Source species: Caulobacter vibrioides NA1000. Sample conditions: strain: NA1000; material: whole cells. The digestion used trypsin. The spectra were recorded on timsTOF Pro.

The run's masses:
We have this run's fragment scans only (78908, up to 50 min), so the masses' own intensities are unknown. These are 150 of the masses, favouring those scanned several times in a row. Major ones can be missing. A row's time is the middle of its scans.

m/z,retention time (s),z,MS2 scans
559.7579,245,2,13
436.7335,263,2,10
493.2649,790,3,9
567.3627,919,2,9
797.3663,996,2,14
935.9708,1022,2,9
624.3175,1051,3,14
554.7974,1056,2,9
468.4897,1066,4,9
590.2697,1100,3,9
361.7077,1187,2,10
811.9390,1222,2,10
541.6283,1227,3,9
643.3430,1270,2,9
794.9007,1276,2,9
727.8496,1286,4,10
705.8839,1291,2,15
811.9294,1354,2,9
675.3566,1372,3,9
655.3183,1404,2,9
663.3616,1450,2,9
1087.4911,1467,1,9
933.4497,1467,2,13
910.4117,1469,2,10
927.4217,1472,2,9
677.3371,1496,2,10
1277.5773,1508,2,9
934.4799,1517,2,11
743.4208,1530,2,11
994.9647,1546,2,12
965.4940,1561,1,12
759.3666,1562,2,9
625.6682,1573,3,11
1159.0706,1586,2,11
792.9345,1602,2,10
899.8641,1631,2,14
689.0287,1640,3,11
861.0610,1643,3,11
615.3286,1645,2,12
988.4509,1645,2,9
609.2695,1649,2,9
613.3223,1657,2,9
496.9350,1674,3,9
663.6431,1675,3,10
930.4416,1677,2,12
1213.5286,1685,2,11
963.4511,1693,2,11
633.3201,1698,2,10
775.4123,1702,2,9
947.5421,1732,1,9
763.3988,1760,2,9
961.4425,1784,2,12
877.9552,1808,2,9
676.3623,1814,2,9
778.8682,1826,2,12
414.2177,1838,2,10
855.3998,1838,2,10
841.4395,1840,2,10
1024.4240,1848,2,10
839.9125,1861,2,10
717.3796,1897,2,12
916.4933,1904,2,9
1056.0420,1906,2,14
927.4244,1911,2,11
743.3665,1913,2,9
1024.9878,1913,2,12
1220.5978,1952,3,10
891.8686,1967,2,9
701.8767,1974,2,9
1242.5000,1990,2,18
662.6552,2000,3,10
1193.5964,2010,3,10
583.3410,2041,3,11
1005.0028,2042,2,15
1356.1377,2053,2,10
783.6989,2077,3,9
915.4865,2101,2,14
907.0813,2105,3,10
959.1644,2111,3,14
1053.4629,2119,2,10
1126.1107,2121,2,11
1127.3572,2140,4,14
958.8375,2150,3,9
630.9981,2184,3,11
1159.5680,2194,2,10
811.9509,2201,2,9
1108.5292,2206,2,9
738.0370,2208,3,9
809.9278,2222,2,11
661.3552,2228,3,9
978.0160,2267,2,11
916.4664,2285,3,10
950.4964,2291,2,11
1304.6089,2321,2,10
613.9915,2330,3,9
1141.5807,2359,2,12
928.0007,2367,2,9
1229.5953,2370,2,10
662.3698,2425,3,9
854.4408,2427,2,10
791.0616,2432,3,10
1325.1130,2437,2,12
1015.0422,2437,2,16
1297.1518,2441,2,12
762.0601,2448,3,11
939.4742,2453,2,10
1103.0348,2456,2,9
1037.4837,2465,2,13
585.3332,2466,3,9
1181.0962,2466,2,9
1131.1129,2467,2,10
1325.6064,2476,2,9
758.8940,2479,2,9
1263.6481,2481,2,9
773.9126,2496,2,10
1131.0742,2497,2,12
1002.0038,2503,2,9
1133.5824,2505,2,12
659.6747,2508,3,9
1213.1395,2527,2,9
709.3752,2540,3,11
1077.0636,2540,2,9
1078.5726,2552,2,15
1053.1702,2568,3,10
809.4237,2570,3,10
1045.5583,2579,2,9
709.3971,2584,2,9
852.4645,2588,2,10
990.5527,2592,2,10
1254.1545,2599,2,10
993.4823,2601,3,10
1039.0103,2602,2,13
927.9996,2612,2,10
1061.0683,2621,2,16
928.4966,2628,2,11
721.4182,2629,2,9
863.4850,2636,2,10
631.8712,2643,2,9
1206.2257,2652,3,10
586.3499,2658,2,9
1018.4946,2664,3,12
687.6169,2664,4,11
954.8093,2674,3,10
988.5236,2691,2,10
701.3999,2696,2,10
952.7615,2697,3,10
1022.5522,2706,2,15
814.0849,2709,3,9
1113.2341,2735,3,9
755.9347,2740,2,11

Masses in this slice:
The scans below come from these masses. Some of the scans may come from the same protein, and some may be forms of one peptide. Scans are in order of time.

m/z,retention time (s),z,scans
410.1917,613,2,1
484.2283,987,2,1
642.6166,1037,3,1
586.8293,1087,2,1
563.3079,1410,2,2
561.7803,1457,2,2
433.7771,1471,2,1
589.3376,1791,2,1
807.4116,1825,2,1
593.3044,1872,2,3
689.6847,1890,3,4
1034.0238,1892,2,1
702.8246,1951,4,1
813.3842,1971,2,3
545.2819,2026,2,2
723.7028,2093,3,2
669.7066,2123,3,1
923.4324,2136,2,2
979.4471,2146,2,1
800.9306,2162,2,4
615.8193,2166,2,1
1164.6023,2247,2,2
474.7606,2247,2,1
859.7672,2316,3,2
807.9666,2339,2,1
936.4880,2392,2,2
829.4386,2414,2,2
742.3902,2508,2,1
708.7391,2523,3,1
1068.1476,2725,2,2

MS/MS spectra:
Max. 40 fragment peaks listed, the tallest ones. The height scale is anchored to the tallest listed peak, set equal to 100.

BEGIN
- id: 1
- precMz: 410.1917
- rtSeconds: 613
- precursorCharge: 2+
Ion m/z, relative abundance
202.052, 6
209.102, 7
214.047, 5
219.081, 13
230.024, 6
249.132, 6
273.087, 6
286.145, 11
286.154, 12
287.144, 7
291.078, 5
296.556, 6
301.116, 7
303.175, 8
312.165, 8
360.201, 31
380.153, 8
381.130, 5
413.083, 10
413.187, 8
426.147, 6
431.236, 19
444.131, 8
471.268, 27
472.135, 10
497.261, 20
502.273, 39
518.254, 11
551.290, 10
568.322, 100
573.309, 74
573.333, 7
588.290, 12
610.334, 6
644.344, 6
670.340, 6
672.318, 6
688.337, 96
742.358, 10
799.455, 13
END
What each peak is: {"y2 +QR": 303.175, "y3 +Q": 431.236, "y4 +A": 502.273, "y5 +A": 573.309, "y6 +D": 688.337, "y2-NH3": 286.154, "a2": 219.081}
Interpretation: MDAAQQR (confident)
From: Glutamate-1-semialdehyde 2,1-aminomutase (CCNA_03241, A0A0H3CCT4)

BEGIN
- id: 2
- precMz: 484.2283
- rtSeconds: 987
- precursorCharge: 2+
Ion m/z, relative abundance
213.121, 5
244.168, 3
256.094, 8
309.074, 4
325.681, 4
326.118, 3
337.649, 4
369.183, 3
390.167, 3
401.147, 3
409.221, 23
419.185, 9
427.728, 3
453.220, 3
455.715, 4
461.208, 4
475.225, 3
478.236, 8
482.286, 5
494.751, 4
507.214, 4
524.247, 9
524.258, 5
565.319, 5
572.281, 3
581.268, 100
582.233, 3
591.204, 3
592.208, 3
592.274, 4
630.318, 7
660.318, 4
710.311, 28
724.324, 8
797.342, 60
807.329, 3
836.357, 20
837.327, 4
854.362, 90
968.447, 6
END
What each peak is: {"y3 +YAR": 409.221, "y4 +D": 524.247, "y5 +G": 581.268, "y6 +E": 710.311, "y7 +S": 797.342, "y8 +G": 854.362, "y7-H2O²⁺": 390.167, "y8-H2O": 836.357, "precursor-H2O²⁺": 475.225}
Interpretation: LGSEGDYAR (confident)
From: Polyphosphate kinase (ppk1, A0A0H3C7E3)

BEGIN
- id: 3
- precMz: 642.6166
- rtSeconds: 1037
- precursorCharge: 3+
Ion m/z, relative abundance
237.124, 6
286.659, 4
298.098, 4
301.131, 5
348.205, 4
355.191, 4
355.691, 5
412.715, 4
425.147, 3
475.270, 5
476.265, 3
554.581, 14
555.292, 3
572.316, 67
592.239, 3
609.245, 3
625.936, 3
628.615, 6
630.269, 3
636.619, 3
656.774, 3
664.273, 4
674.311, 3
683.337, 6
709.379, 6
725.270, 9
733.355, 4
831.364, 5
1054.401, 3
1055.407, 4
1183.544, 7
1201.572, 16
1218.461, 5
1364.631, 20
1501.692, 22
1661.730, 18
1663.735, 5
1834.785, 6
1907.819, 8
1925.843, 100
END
What each peak is: {"y4": 475.270, "y5 +P": 572.316, "y5²⁺": 286.659, "y6 +H": 709.379, "y6²⁺": 355.191, "y11": 1201.572, "y12 +Y": 1364.631, "y13 +H": 1501.692, "y14 +C[+57.0215]": 1661.730, "y14²⁺": 831.364, "y14³⁺": 554.581, "b3 +TYC[+57.0215]": 425.147, "b5 +HY": 725.270, "b9": 1054.401, "b10²⁺ +Y": 609.245, "y5-NH3": 555.292, "y11-H2O": 1183.544, "y12-NH3²⁺": 674.311, "a2": 237.124, "precursor-H2O³⁺": 636.619, "precursor": 1925.843, "int(C[+57.0215]H)": 298.098, "int(HY)": 301.131}
Interpretation: TYC[+57.0215]HYGTGNYHPQTAR (confident)
From: Polyphosphate kinase (ppk1, A0A0H3C7E3)

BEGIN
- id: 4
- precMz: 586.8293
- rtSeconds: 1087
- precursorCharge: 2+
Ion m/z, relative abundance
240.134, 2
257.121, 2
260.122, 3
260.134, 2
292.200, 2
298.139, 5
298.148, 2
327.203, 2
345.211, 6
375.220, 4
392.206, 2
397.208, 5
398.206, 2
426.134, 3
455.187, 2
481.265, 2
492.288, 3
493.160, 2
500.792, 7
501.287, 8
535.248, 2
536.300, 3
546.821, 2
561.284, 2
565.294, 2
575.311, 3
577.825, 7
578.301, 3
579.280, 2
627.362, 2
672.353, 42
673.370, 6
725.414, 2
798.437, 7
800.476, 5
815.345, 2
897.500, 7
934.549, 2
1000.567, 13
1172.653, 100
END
What each peak is: nothing assigned
Interpretation: unassigned

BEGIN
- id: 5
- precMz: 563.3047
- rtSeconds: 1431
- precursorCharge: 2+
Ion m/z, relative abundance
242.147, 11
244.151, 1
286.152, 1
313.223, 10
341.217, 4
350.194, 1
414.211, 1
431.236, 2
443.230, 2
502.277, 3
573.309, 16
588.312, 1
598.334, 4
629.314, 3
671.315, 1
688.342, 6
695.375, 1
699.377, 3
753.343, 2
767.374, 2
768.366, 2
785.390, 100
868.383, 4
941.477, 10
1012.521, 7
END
What each peak is: {"y4": 431.236, "y5 +A": 502.277, "y6 +A": 573.309, "y7 +D": 688.342, "y8 +P": 785.390, "y10 +GV": 941.477, "y11 +A": 1012.521, "b3 +IAG": 242.147, "b4 +V": 341.217, "b8": 695.375, "y3-NH3": 286.152, "y4-NH3": 414.211, "y7-NH3": 671.315, "y8-H2O": 767.374, "y8-NH3": 768.366, "a4": 313.223}
Interpretation: IAGVPDAAQAGR (confident)
From: TonB-dependent outer membrane receptor (CCNA_02106, A0A0H3C874)

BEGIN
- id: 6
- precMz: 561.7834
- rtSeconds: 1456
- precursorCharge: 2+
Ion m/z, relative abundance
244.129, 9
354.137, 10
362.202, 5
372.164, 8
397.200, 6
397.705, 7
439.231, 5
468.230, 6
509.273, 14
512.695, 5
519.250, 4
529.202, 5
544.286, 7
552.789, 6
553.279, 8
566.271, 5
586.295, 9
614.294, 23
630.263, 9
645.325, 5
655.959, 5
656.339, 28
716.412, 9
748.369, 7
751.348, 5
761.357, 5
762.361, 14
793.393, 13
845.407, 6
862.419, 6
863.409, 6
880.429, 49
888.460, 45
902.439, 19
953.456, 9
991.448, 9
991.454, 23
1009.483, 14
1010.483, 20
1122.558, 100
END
What each peak is: {"y3 +TNK": 362.202, "y4 +F": 509.273, "y5 +F": 656.339, "y6 +H": 793.393, "y6²⁺": 397.200, "y7 +S": 880.429, "y8 +E": 1009.483, "b5": 614.294, "b6 +F": 761.357, "b7 +T": 862.419, "y2-NH3": 244.129, "y7-NH3": 863.409, "y8-H2O": 991.454, "a5": 586.295, "precursor-NH3²⁺": 553.279, "precursor": 1122.558, "int(ESH)": 354.137, "int(SHF)": 372.164}
Interpretation: IESHFFTNK (confident)
From: Proline iminopeptidase (CCNA_01285, A0A0H3C7R9)

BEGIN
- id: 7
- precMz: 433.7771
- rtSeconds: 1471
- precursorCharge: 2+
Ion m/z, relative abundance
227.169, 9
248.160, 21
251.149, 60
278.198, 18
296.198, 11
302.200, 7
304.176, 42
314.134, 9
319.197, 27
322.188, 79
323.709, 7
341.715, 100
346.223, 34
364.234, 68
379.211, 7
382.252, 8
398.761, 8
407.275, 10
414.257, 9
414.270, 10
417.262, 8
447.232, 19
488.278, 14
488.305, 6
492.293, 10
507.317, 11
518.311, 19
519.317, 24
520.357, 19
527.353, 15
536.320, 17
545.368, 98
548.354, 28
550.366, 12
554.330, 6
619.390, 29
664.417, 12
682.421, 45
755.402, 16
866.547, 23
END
What each peak is: {"y2 +TK": 248.160, "y3 +A": 319.197, "y5 +LI": 545.368, "y6 +H": 682.421, "y6²⁺": 341.715, "b3 +ALH": 322.188, "b5 +LI": 548.354, "b6 +A": 619.390, "y4-H2O": 414.270, "y5-H2O": 527.353, "y6-H2O": 664.417, "b3-H2O": 304.176, "b4-H2O": 417.262, "a5": 520.357, "precursor": 866.547, "int(LH)": 251.149, "int(LHL)": 364.234}
Interpretation: ALHLIATK (confident)
From: dTDP-glucose 4,6-dehydratase (rfbB, A0A0H3CDX1)

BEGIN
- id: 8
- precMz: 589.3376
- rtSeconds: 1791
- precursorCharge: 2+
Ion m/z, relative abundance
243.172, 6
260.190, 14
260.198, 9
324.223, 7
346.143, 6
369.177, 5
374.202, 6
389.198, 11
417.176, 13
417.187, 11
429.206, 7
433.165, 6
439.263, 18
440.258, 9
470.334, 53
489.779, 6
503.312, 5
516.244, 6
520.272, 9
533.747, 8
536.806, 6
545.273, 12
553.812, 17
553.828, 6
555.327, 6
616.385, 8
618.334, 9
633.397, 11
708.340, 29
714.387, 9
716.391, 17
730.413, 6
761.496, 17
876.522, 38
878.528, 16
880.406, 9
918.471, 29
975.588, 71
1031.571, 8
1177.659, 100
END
What each peak is: {"y2 +LK": 260.198, "y4 +PI": 470.334, "y5 +Y": 633.397, "y6 +K": 761.496, "y7 +D": 876.522, "y8 +V": 975.588, "y9²⁺ +M": 553.812, "b4": 417.176, "b5 +K": 545.273, "b6 +Y": 708.340, "b8 +PI": 918.471, "b9 +L": 1031.571, "y2-NH3": 243.172, "precursor": 1177.659, "int(MVD)": 346.143}
Interpretation: AMVDKYPILK (confident)
From: TonB-dependent outer membrane receptor (CCNA_02106, A0A0H3C874)

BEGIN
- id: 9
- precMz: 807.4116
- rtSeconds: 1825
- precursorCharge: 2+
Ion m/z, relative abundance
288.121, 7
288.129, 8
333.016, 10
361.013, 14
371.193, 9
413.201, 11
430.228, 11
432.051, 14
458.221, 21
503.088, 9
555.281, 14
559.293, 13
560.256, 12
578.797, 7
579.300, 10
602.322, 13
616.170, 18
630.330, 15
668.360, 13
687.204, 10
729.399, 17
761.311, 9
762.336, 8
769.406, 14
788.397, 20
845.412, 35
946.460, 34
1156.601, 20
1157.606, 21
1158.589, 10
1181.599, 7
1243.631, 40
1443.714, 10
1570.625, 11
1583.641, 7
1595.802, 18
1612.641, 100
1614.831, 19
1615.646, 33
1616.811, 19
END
What each peak is: {"y5": 602.322, "y7 +GE": 788.397, "y8 +G": 845.412, "y9 +T": 946.460, "y11 +PI": 1156.601, "y11²⁺": 578.797, "y12 +S": 1243.631, "y14 +AE": 1443.714, "b4": 371.193, "b5 +S": 458.221, "b6 +P": 555.281, "b7 +I": 668.360, "b8 +T": 769.406, "a5": 430.228, "int(AES)": 288.121, "y11²⁺ iso1": 579.300, "y11 iso1": 1157.606}
Interpretation: GLAESPITGGEGQIER (confident)
From: rRNA methylase (CCNA_01385, A0A0H3C7Y8)

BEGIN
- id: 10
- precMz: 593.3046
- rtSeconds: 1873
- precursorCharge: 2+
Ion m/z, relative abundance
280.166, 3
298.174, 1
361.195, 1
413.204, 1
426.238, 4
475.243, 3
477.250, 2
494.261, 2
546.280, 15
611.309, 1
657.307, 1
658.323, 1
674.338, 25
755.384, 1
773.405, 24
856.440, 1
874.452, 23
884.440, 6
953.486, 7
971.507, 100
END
What each peak is: {"y2 +WR": 361.195, "y3 +N": 475.243, "y4 +A": 546.280, "y5 +Q": 674.338, "y6 +V": 773.405, "y7 +T": 874.452, "y8 +P": 971.507, "b4": 413.204, "y5-NH3": 657.307, "y7-H2O": 856.440, "y8-H2O²⁺": 477.250, "b5-H2O": 494.261, "int(VPT-H2O)": 280.166, "int(VPT)": 298.174, "int(PTVQ)": 426.238}
Interpretation: DVPTVQANWR (confident)
From: Carbamoyl phosphate synthase small chain (carA, Q9A4J7)

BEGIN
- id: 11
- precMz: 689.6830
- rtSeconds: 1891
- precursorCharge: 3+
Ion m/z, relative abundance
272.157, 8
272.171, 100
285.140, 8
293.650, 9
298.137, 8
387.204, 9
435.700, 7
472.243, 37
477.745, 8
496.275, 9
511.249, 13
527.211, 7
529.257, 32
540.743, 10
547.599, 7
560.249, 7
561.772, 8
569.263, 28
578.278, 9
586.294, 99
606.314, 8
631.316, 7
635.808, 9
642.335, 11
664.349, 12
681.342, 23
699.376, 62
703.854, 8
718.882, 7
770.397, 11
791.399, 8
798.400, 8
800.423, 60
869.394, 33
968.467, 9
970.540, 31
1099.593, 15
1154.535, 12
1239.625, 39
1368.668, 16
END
What each peak is: {"y2 +PR": 272.171, "y3 +D": 387.204, "y5 +QA": 586.294, "y5²⁺": 293.650, "y6 +I": 699.376, "y7 +T": 800.423, "y9 +GL": 970.540, "y10 +E": 1099.593, "y12²⁺ +EV": 664.349, "y15²⁺ +GPN": 798.400, "b4": 472.243, "b5 +G": 529.257, "b8 +PNE": 869.394, "b9 +V": 968.467, "b11 +EG": 1154.535, "b13 +LT": 1368.668, "y5-NH3": 569.263, "y5-NH3²⁺": 285.140, "b5-H2O": 511.249, "b10-NH3²⁺": 540.743}
Interpretation: VKDEGPNEVEGLTIQADPR (confident)
From: TonB-dependent outer membrane receptor (CCNA_02106, A0A0H3C874)

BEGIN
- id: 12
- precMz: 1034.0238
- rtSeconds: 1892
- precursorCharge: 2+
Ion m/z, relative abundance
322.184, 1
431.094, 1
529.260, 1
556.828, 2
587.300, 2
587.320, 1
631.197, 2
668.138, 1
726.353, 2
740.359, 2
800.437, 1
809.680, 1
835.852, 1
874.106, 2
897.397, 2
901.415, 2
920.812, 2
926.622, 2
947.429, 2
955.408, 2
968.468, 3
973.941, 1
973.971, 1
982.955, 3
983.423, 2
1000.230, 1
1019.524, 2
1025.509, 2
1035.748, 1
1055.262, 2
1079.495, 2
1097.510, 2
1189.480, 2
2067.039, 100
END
Same neutral mass as scan 11, at another charge and at about the same time. Shared peaks include that scan's b5, b9 and y7.
What each peak is: {"y7": 800.437, "b5": 529.260, "b7 +PN": 740.359, "b9 +EV": 968.468, "b10 +E": 1097.510, "b10-H2O": 1079.495, "precursor-NH3²⁺": 1025.509, "precursor": 2067.039}
Interpretation: VKDEGPNEVEGLTIQADPR (fairly confident)
From: TonB-dependent outer membrane receptor (CCNA_02106, A0A0H3C874)

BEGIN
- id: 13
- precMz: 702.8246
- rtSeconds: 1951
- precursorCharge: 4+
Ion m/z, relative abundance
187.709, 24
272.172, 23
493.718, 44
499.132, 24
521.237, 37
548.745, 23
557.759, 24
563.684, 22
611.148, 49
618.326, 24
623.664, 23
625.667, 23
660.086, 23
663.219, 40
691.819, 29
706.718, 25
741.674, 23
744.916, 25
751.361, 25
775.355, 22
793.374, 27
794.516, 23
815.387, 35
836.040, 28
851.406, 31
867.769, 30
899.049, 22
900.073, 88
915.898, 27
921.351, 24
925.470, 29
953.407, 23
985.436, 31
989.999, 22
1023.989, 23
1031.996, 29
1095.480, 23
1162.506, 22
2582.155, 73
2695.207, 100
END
What each peak is: {"y6": 618.326, "y9 +HDD": 985.436, "y18²⁺": 1031.996, "y19³⁺ +C[+57.0215]": 741.674, "y20²⁺ +T": 1162.506, "y20³⁺": 775.355, "y24": 2695.207, "y24³⁺": 899.049, "y10-H2O": 1095.480, "y10-NH3²⁺": 548.745}
Interpretation: IDGQATC[+57.0215]YRPGDFLTQHDDTGVGER (fairly confident)
From: Proline hydroxylase (CCNA_02573, A0A0H3C9F8)

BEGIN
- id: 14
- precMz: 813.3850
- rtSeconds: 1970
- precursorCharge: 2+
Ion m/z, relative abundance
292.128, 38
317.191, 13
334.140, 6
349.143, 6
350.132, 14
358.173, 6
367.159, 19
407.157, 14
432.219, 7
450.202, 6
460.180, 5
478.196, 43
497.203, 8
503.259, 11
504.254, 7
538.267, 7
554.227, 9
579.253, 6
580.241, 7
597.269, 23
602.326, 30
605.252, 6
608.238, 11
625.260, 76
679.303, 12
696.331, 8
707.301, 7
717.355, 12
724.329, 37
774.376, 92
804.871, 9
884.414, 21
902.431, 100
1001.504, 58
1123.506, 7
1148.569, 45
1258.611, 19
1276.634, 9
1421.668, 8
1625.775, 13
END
What each peak is: {"y3 +AAR": 317.191, "y4 +D": 432.219, "y5 +A": 503.259, "y6 +V": 602.326, "y7 +D": 717.355, "y8 +G": 774.376, "y9 +Q": 902.431, "y10 +V": 1001.504, "y11 +F": 1148.569, "y12 +Q": 1276.634, "b3 +ADY": 350.132, "b4 +Q": 478.196, "b5 +F": 625.260, "b6 +V": 724.329, "b10": 1123.506, "y9-H2O": 884.414, "y12-H2O": 1258.611, "y13-H2O": 1421.668, "b4-H2O": 460.180, "b5-NH3": 608.238, "b6-NH3": 707.301, "a5": 597.269, "a6": 696.331, "precursor-NH3²⁺": 804.871, "int(YQ)": 292.128, "int(DYQ)": 407.157, "int(YQFV)": 538.267, "int(DYQF)": 554.227}
Interpretation: ADYQFVQGDVADAAR (confident)
From: dTDP-glucose 4,6-dehydratase (rfbB, A0A0H3CDX1)

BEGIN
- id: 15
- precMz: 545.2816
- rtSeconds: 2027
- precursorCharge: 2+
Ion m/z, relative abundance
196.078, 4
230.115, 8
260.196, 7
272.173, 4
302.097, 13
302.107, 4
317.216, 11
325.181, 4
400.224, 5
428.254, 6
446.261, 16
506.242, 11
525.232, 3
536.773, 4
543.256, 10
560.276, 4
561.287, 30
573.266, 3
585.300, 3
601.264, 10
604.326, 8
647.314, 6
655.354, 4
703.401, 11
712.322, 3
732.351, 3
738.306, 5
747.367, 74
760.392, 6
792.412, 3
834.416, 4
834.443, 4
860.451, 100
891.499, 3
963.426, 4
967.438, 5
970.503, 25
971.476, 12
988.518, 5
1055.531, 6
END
What each peak is: {"y2 +LK": 260.196, "y3 +G": 317.216, "y4 +E": 446.261, "y5 +D": 561.287, "y6 +W": 747.367, "y7 +L": 860.451, "y8 +Q": 988.518, "b2 +TQ": 230.115, "y4-H2O": 428.254, "y8-H2O": 970.503, "y8-NH3": 971.476, "b3-H2O": 325.181, "precursor-NH3²⁺": 536.773, "int(DEG)": 302.097, "int(QLWD)": 543.256}
Interpretation: TQLWDEGLK (confident)
From: Polyphosphate kinase (ppk1, A0A0H3C7E3)

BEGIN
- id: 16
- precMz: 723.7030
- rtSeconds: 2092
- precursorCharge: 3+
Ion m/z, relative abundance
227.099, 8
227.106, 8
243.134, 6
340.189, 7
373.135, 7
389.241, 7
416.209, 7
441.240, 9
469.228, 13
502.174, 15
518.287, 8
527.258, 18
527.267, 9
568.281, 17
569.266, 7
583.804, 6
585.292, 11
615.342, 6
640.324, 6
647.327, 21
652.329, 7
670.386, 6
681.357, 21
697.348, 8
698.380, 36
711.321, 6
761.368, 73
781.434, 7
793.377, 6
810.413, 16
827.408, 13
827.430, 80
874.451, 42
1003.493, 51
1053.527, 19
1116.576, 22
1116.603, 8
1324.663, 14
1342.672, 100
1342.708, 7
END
What each peak is: {"y3 +EIK": 389.241, "y4 +E": 518.287, "y5 +E": 647.327, "y6 +N": 761.368, "y7 +L": 874.451, "y8 +E": 1003.493, "y9 +I": 1116.576, "y11 +PE": 1342.672, "b6": 585.292, "b7 +I": 698.380, "b8 +E": 827.430, "b10 +PE": 1053.527, "b10²⁺": 527.267, "b11²⁺ +I": 583.804, "y11-H2O": 1324.663, "b6-NH3": 568.281, "b7-NH3": 681.357, "b8-NH3": 810.413, "a7": 670.386, "int(IE)": 243.134, "int(IEP)": 340.189, "int(NEE)": 373.135, "int(IEPE)": 469.228, "int(NEEE)": 502.174}
Interpretation: GKVEGNIEPEIELNEEEIK (confident)
From: TonB-dependent outer membrane receptor (CCNA_02106, A0A0H3C874)

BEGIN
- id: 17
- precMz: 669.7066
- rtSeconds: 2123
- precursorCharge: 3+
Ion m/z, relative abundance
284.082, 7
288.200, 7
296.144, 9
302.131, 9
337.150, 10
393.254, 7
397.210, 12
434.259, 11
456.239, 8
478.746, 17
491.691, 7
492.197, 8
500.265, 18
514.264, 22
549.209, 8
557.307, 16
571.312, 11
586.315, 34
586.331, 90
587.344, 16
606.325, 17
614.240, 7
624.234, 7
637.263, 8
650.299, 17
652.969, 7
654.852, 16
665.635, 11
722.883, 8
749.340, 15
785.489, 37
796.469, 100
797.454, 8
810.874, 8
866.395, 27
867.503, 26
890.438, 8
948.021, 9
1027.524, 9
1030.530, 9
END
What each peak is: {"y5": 586.331, "y7 +PI": 796.469, "y8 +A": 867.503, "y8²⁺": 434.259, "b7²⁺": 397.210, "b8²⁺ +Y": 478.746, "b9 +A": 1027.524, "b9²⁺": 514.264, "b11²⁺ +LA": 606.325, "b12²⁺ +P": 654.852}
Interpretation: IADDKHLYALAPIPSQVR (fairly confident)
From: Polyphosphate kinase (ppk1, A0A0H3C7E3)

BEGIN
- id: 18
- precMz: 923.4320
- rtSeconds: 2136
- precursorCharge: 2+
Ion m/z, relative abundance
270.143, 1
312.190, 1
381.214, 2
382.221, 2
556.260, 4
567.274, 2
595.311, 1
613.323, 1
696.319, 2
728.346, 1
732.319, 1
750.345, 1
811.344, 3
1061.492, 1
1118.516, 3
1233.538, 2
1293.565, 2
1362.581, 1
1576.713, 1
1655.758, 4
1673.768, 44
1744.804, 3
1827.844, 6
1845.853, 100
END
What each peak is: nothing assigned
Interpretation: no confident match

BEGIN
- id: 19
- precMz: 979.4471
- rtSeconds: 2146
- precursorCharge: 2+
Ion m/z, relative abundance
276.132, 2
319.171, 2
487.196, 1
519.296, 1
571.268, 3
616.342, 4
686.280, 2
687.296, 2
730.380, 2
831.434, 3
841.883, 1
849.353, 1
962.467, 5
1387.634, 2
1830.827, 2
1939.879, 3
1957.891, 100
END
What each peak is: {"y3 +SGR": 319.171, "y5 +SL": 519.296, "y6 +P": 616.342, "y7 +N": 730.380, "y8 +T": 831.434, "y9 +M": 962.467, "y12 +DYF": 1387.634, "y15²⁺ +SAH": 841.883, "b3 +GAF": 276.132, "b6 +SAH": 571.268, "b7 +D": 686.280, "b8 +Y": 849.353, "precursor": 1957.891, "int(AHDY)": 487.196}
Interpretation: GAFSAHDYFMTNPSLSGR (confident)
From: Polyphosphate kinase (ppk1, A0A0H3C7E3)

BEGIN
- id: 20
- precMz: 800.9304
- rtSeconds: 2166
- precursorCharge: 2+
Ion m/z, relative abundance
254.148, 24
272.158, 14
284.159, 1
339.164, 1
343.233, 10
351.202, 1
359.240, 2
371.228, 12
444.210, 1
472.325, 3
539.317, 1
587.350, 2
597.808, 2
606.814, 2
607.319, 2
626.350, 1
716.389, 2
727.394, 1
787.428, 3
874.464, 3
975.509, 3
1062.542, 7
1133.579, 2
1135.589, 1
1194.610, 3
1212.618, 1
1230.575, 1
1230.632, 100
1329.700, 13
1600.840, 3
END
What each peak is: {"y3 +LAR": 359.240, "y4 +I": 472.325, "y5 +D": 587.350, "y6 +E": 716.389, "y7 +A": 787.428, "y8 +S": 874.464, "y9 +T": 975.509, "y10 +S": 1062.542, "y11 +A": 1133.579, "y12 +P": 1230.632, "y13 +V": 1329.700, "b3 +ATV": 272.158, "b4 +V": 371.228, "b6 +PA": 539.317, "b7 +S": 626.350, "b8 +T": 727.394, "y12-H2O": 1212.618, "y12-H2O²⁺": 606.814, "b3-H2O": 254.148, "a4": 343.233, "int(PASTS)": 444.210, "y12-H2O²⁺ iso1": 607.319}
Interpretation: ATVVPASTSAEDILAR (confident)
From: Carbamoyl phosphate synthase small chain (carA, Q9A4J7)

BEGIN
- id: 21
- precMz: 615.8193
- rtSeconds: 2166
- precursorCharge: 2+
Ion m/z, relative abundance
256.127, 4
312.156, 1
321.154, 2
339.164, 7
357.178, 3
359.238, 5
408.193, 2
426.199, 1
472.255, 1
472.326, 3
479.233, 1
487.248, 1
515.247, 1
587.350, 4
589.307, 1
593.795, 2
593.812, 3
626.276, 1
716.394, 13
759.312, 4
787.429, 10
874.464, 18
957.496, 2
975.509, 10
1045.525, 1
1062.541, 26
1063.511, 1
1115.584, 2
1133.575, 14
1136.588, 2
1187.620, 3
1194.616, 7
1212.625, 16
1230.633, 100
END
Compared with scan 20, this peptide measures about 370.22 Da lighter. The peaks in common include scan 20's y4, y5, y6, y7, y8, y9, y10 and y11. Moved by the same mass: scan 20's b7 to 256.127 (b3 here), b8 to 357.178 (b4 here).
What each peak is: {"y3 +LAR": 359.238, "y4 +I": 472.326, "y5 +D": 587.350, "y6 +E": 716.394, "y7 +A": 787.429, "y8 +S": 874.464, "y9 +T": 975.509, "y10 +S": 1062.541, "y11 +A": 1133.575, "b3 +PAS": 256.127, "b4 +T": 357.178, "b6 +SA": 515.247, "b8 +ED": 759.312, "y9-H2O": 957.496, "y10-NH3": 1045.525, "y11-H2O": 1115.584, "b4-H2O": 339.164, "b5-H2O": 426.199, "b7-H2O": 626.276, "a6": 487.248, "precursor": 1230.633}
Interpretation: PASTSAEDILAR (confident)
From: Carbamoyl phosphate synthase small chain (carA, Q9A4J7)

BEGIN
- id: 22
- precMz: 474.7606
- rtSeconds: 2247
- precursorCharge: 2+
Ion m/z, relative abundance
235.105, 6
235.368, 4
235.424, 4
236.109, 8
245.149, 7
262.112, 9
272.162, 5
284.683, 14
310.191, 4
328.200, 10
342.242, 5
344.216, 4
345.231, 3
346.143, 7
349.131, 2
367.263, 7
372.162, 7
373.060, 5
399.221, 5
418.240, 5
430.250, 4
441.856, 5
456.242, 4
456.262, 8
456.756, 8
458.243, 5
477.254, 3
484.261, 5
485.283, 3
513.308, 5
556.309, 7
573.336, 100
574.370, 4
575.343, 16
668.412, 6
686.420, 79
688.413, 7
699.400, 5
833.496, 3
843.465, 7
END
What each peak is: {"y3 +GLR": 345.231, "y5 +VE": 573.336, "y6 +I": 686.420, "y7 +F": 833.496, "y3-NH3": 328.200, "y4-H2O": 456.262, "y5-NH3": 556.309, "y6-H2O": 668.412, "a2": 235.105, "int(IVEG)": 399.221}
Interpretation: DFIVEGLR (confident)
From: Polyphosphate kinase (ppk1, A0A0H3C7E3)

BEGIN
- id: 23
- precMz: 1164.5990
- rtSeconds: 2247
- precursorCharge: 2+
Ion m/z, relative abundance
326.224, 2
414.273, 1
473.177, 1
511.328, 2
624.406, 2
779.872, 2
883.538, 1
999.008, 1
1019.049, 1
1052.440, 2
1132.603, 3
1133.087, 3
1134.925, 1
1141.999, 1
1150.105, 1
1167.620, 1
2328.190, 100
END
What each peak is: {"y4": 414.273, "y5 +P": 511.328, "y6 +L": 624.406, "y9 +TAS": 883.538, "precursor-CH4SO²⁺": 1132.603, "precursor": 2328.190}
Interpretation: VEIVSM[+15.9949]NHGFTVDTASLPAPVK (tentative)
From: Carbamoyl phosphate synthase small chain (carA, Q9A4J7), if the peptide is right

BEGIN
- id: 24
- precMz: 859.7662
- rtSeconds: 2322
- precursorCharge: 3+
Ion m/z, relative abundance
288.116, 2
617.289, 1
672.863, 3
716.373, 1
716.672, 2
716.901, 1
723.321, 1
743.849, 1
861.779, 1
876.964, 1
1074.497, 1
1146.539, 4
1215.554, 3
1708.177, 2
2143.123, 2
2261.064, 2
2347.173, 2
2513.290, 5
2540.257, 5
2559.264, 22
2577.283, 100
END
What each peak is: {"y13²⁺": 672.863, "y14²⁺ +S": 716.373, "y17²⁺ +IAH": 876.964, "y21": 2143.123, "y23 +GM[+15.9949]": 2347.173, "b3 +ETG": 288.116, "b11": 1146.539, "b12²⁺ +S": 617.289, "b14²⁺ +PD": 723.321, "b21²⁺": 1074.497, "b22 +L": 2261.064, "b12-H2O": 1215.554, "precursor": 2577.283}
Interpretation: ETGM[+15.9949]PHGVIAHSPDGQFDLAALVAK (fairly confident)
From: Carbamoyl phosphate synthase small chain (carA, Q9A4J7)

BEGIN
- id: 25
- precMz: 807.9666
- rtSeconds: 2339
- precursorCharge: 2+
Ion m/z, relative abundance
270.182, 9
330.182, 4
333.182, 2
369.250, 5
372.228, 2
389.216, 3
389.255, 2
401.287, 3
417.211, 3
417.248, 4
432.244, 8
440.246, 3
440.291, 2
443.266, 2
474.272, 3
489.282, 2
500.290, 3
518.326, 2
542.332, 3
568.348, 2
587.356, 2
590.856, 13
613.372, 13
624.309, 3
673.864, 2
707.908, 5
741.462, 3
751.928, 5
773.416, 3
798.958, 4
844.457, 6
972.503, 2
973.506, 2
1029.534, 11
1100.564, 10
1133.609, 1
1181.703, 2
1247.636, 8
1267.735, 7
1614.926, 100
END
What each peak is: {"y3 +LLR": 401.287, "y5 +PD": 613.372, "y6 +K": 741.462, "y9²⁺ +QTL": 542.332, "y10²⁺ +P": 590.856, "y11 +S": 1267.735, "y12²⁺ +F": 707.908, "b3-H2O": 330.182, "b4-H2O": 417.211, "precursor-H2O²⁺": 798.958, "precursor": 1614.926, "int(PQTLK)": 568.348}
Interpretation: LSFSPQTLKPDLLR (confident)
From: Polyphosphate kinase (ppk1, A0A0H3C7E3)
Apparently also in the isolation window: GLVVFAGQANNLVDAK (2+), giving b3 270.182, b4 369.250, y4 432.244, b6 587.356, y7 773.416, y8 844.457, y10 1029.534, y11 1100.564, y12 1247.636

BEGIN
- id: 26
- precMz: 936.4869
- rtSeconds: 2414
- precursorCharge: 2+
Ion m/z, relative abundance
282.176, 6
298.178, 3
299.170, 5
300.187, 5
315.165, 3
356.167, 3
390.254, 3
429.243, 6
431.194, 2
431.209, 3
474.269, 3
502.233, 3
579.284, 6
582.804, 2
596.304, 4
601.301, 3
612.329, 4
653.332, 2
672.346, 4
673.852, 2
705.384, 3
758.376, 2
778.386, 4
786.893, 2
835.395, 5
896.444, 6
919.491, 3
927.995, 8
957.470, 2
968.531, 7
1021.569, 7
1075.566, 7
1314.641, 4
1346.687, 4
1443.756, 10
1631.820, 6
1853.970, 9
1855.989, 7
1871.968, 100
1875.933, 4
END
What each peak is: {"y4": 474.269, "y8": 968.531, "y12": 1346.687, "y12²⁺": 673.852, "y13 +P": 1443.756, "y14²⁺ +E": 786.893, "b3 +LSV": 300.187, "y9-H2O": 1021.569, "y14-NH3²⁺": 778.386, "b3-H2O": 282.176, "b7-H2O": 758.376, "precursor": 1871.968}
Interpretation: LSVEPYSGAPLFHLDAR (fairly confident)
From: Phosphoserine phosphatase (CCNA_03141, A0A0H3CE17)

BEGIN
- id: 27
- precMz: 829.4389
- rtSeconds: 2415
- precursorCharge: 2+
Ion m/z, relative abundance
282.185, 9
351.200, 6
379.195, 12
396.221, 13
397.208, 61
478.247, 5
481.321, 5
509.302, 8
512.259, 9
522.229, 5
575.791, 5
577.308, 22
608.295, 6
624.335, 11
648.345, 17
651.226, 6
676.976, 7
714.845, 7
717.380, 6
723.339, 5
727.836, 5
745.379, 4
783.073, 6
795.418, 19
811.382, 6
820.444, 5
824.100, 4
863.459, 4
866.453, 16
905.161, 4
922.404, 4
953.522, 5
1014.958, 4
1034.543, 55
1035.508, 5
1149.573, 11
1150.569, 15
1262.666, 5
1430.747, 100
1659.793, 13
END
What each peak is: {"y5": 577.308, "y6 +A": 648.345, "y7 +F": 795.418, "y8 +A": 866.453, "y10 +PA": 1034.543, "y11 +D": 1149.573, "y12 +L": 1262.666, "y14 +PA": 1430.747, "b4": 396.221, "b5 +L": 509.302, "b6 +D": 624.335, "b9 +PAA": 863.459, "b4-NH3": 379.195, "precursor-H2O²⁺": 820.444, "int(PALD)": 397.208, "y11 iso1": 1150.569}
Interpretation: LNPALDPAAFAPAYAR (confident)
From: Proline hydroxylase (CCNA_02573, A0A0H3C9F8)

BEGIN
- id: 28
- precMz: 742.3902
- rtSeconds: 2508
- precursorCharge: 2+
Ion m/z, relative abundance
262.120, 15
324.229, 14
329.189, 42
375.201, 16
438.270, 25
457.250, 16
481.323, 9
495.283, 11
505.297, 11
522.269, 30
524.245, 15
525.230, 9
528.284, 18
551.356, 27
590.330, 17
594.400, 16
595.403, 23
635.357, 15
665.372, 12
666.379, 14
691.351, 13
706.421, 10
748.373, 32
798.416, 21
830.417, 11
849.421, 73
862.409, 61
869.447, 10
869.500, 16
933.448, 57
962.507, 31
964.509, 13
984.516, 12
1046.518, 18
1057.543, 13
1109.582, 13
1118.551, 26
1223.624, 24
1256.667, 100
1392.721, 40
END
What each peak is: {"y3 +PGR": 329.189, "y4 +Q": 457.250, "y5 +A": 528.284, "y6 +Y": 691.351, "y7 +G": 748.373, "y8 +T": 849.421, "y9 +I": 962.507, "y10 +F": 1109.582, "y11 +N": 1223.624, "b3 +LFN": 375.201, "b4 +F": 522.269, "b5 +I": 635.357}
Interpretation: LFNFITGYAQPGR (confident)
From: Polyphosphate kinase (ppk1, A0A0H3C7E3)
Apparently also in the isolation window: GGLPLLAPM[+15.9949]SEVAGR (2+), giving b5 438.270, b6 551.356, y8 862.409, y9 933.448, y12 1256.667

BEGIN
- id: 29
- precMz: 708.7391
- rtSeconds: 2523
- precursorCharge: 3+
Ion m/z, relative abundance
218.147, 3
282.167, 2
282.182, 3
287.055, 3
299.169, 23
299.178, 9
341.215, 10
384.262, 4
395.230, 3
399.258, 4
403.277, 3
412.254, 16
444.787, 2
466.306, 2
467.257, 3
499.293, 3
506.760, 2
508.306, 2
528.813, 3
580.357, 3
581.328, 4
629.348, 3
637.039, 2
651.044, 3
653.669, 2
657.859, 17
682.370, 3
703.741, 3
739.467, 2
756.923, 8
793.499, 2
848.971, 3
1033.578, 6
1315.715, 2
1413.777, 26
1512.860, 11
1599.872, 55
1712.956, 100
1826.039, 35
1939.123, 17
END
What each peak is: {"y2 +AK": 218.147, "y12²⁺": 629.348, "y13²⁺ +G": 657.859, "y14 +V": 1413.777, "y15 +V": 1512.860, "y15²⁺": 756.923, "y16 +S": 1599.872, "y17 +L": 1712.956, "y18 +I": 1826.039, "y19 +L": 1939.123, "b3 +ANL": 299.169, "b4 +I": 412.254, "y4-H2O": 384.262, "b4-NH3": 395.230, "b5-NH3": 508.306, "int(LSVV)": 399.258}
Interpretation: ANLILSVVGSDRPGLTEALAK (fairly confident)
From: Phosphoserine phosphatase (CCNA_03141, A0A0H3CE17)

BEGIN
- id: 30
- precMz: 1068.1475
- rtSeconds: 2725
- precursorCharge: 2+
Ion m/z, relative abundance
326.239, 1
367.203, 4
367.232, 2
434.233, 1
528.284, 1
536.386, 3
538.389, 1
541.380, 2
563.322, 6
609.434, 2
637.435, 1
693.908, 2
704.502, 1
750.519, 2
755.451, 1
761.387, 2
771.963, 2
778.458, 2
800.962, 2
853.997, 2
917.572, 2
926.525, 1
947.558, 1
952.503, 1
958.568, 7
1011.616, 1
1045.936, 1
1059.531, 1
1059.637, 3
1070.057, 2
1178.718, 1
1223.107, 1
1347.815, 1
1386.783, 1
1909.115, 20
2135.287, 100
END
What each peak is: {"y3 +YGK": 367.203, "y5 +PV": 563.322, "y9": 958.568, "y18": 1909.115, "y19²⁺ +I": 1011.616, "b5": 536.386, "b6 +T": 637.435, "b7 +L": 750.519, "b9-H2O": 917.572, "precursor-NH3²⁺": 1059.637}
Interpretation: LIPLVTLNALEGKPLPVYGK (fairly confident)
From: dTDP-glucose 4,6-dehydratase (rfbB, A0A0H3CDX1)

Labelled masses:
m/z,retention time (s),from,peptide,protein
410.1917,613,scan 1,MDAAQQR,"Glutamate-1-semialdehyde 2,1-aminomutase (A0A0H3CCT4)"
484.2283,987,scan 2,LGSEGDYAR,ppk1
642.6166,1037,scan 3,TYC[+57.0215]HYGTGNYHPQTAR,ppk1
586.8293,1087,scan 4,unknown,-
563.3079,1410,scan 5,IAGVPDAAQAGR,TonB-dependent outer membrane receptor (A0A0H3C874)
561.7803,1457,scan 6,IESHFFTNK,Proline iminopeptidase (A0A0H3C7R9)
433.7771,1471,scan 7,ALHLIATK,rfbB
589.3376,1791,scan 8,AMVDKYPILK,TonB-dependent outer membrane receptor (A0A0H3C874)
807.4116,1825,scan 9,GLAESPITGGEGQIER,rRNA methylase (A0A0H3C7Y8)
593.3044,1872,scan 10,DVPTVQANWR,carA
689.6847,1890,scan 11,VKDEGPNEVEGLTIQADPR,TonB-dependent outer membrane receptor (A0A0H3C874)
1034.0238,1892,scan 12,VKDEGPNEVEGLTIQADPR,TonB-dependent outer membrane receptor (A0A0H3C874)
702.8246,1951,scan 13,IDGQATC[+57.0215]YRPGDFLTQHDDTGVGER,Proline hydroxylase (A0A0H3C9F8)
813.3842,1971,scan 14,ADYQFVQGDVADAAR,rfbB
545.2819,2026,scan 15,TQLWDEGLK,ppk1
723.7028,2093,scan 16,GKVEGNIEPEIELNEEEIK,TonB-dependent outer membrane receptor (A0A0H3C874)
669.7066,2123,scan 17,IADDKHLYALAPIPSQVR,ppk1
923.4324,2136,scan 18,unknown,-
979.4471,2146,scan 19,GAFSAHDYFMTNPSLSGR,ppk1
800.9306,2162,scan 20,ATVVPASTSAEDILAR,carA
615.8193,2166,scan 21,PASTSAEDILAR,carA
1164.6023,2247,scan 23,VEIVSM[+15.9949]NHGFTVDTASLPAPVK (uncertain),"carA, if the peptide is right"
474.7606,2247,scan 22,DFIVEGLR,ppk1
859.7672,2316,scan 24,ETGM[+15.9949]PHGVIAHSPDGQFDLAALVAK,carA
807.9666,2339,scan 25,LSFSPQTLKPDLLR,ppk1
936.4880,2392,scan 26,LSVEPYSGAPLFHLDAR,Phosphoserine phosphatase (A0A0H3CE17)
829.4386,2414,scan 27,LNPALDPAAFAPAYAR,Proline hydroxylase (A0A0H3C9F8)
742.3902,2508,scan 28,LFNFITGYAQPGR,ppk1
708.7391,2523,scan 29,ANLILSVVGSDRPGLTEALAK,Phosphoserine phosphatase (A0A0H3CE17)
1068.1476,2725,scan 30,LIPLVTLNALEGKPLPVYGK,rfbB

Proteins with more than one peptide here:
- Scans 2, 3, 15, 17, 19, 22, 25 and 28: 8 peptides of Polyphosphate kinase (ppk1, A0A0H3C7E3). These scans cover residues 128-136, 191-208, 301-308, 476-491, 512-524, 528-541, 685-693 and 701-718 of its 738 residues.
- Scans 5, 8, 11, 12 and 16: 4 peptides of TonB-dependent outer membrane receptor (CCNA_02106, A0A0H3C874). These scans cover residues 43-80, 256-267 and 861-870 of its 919 residues.
- Scans 7, 14 and 30: 3 peptides of dTDP-glucose 4,6-dehydratase (rfbB, A0A0H3CDX1). These scans cover residues 55-69, 203-222 and 238-245 of its 356 residues.
- Scans 10, 20, 21 and 24: 4 peptides of Carbamoyl phosphate synthase small chain (carA, Q9A4J7). These scans cover residues 94-103, 134-158 and 225-240 of its 388 residues. Scan 23 may belong here too.
- Scans 13 and 27: 2 peptides of Proline hydroxylase (CCNA_02573, A0A0H3C9F8). These scans cover residues 9-24 and 145-169 of its 247 residues.
- Scans 26 and 29: 2 peptides of Phosphoserine phosphatase (CCNA_03141, A0A0H3CE17). These scans cover residues 2-22 and 123-139 of its 171 residues.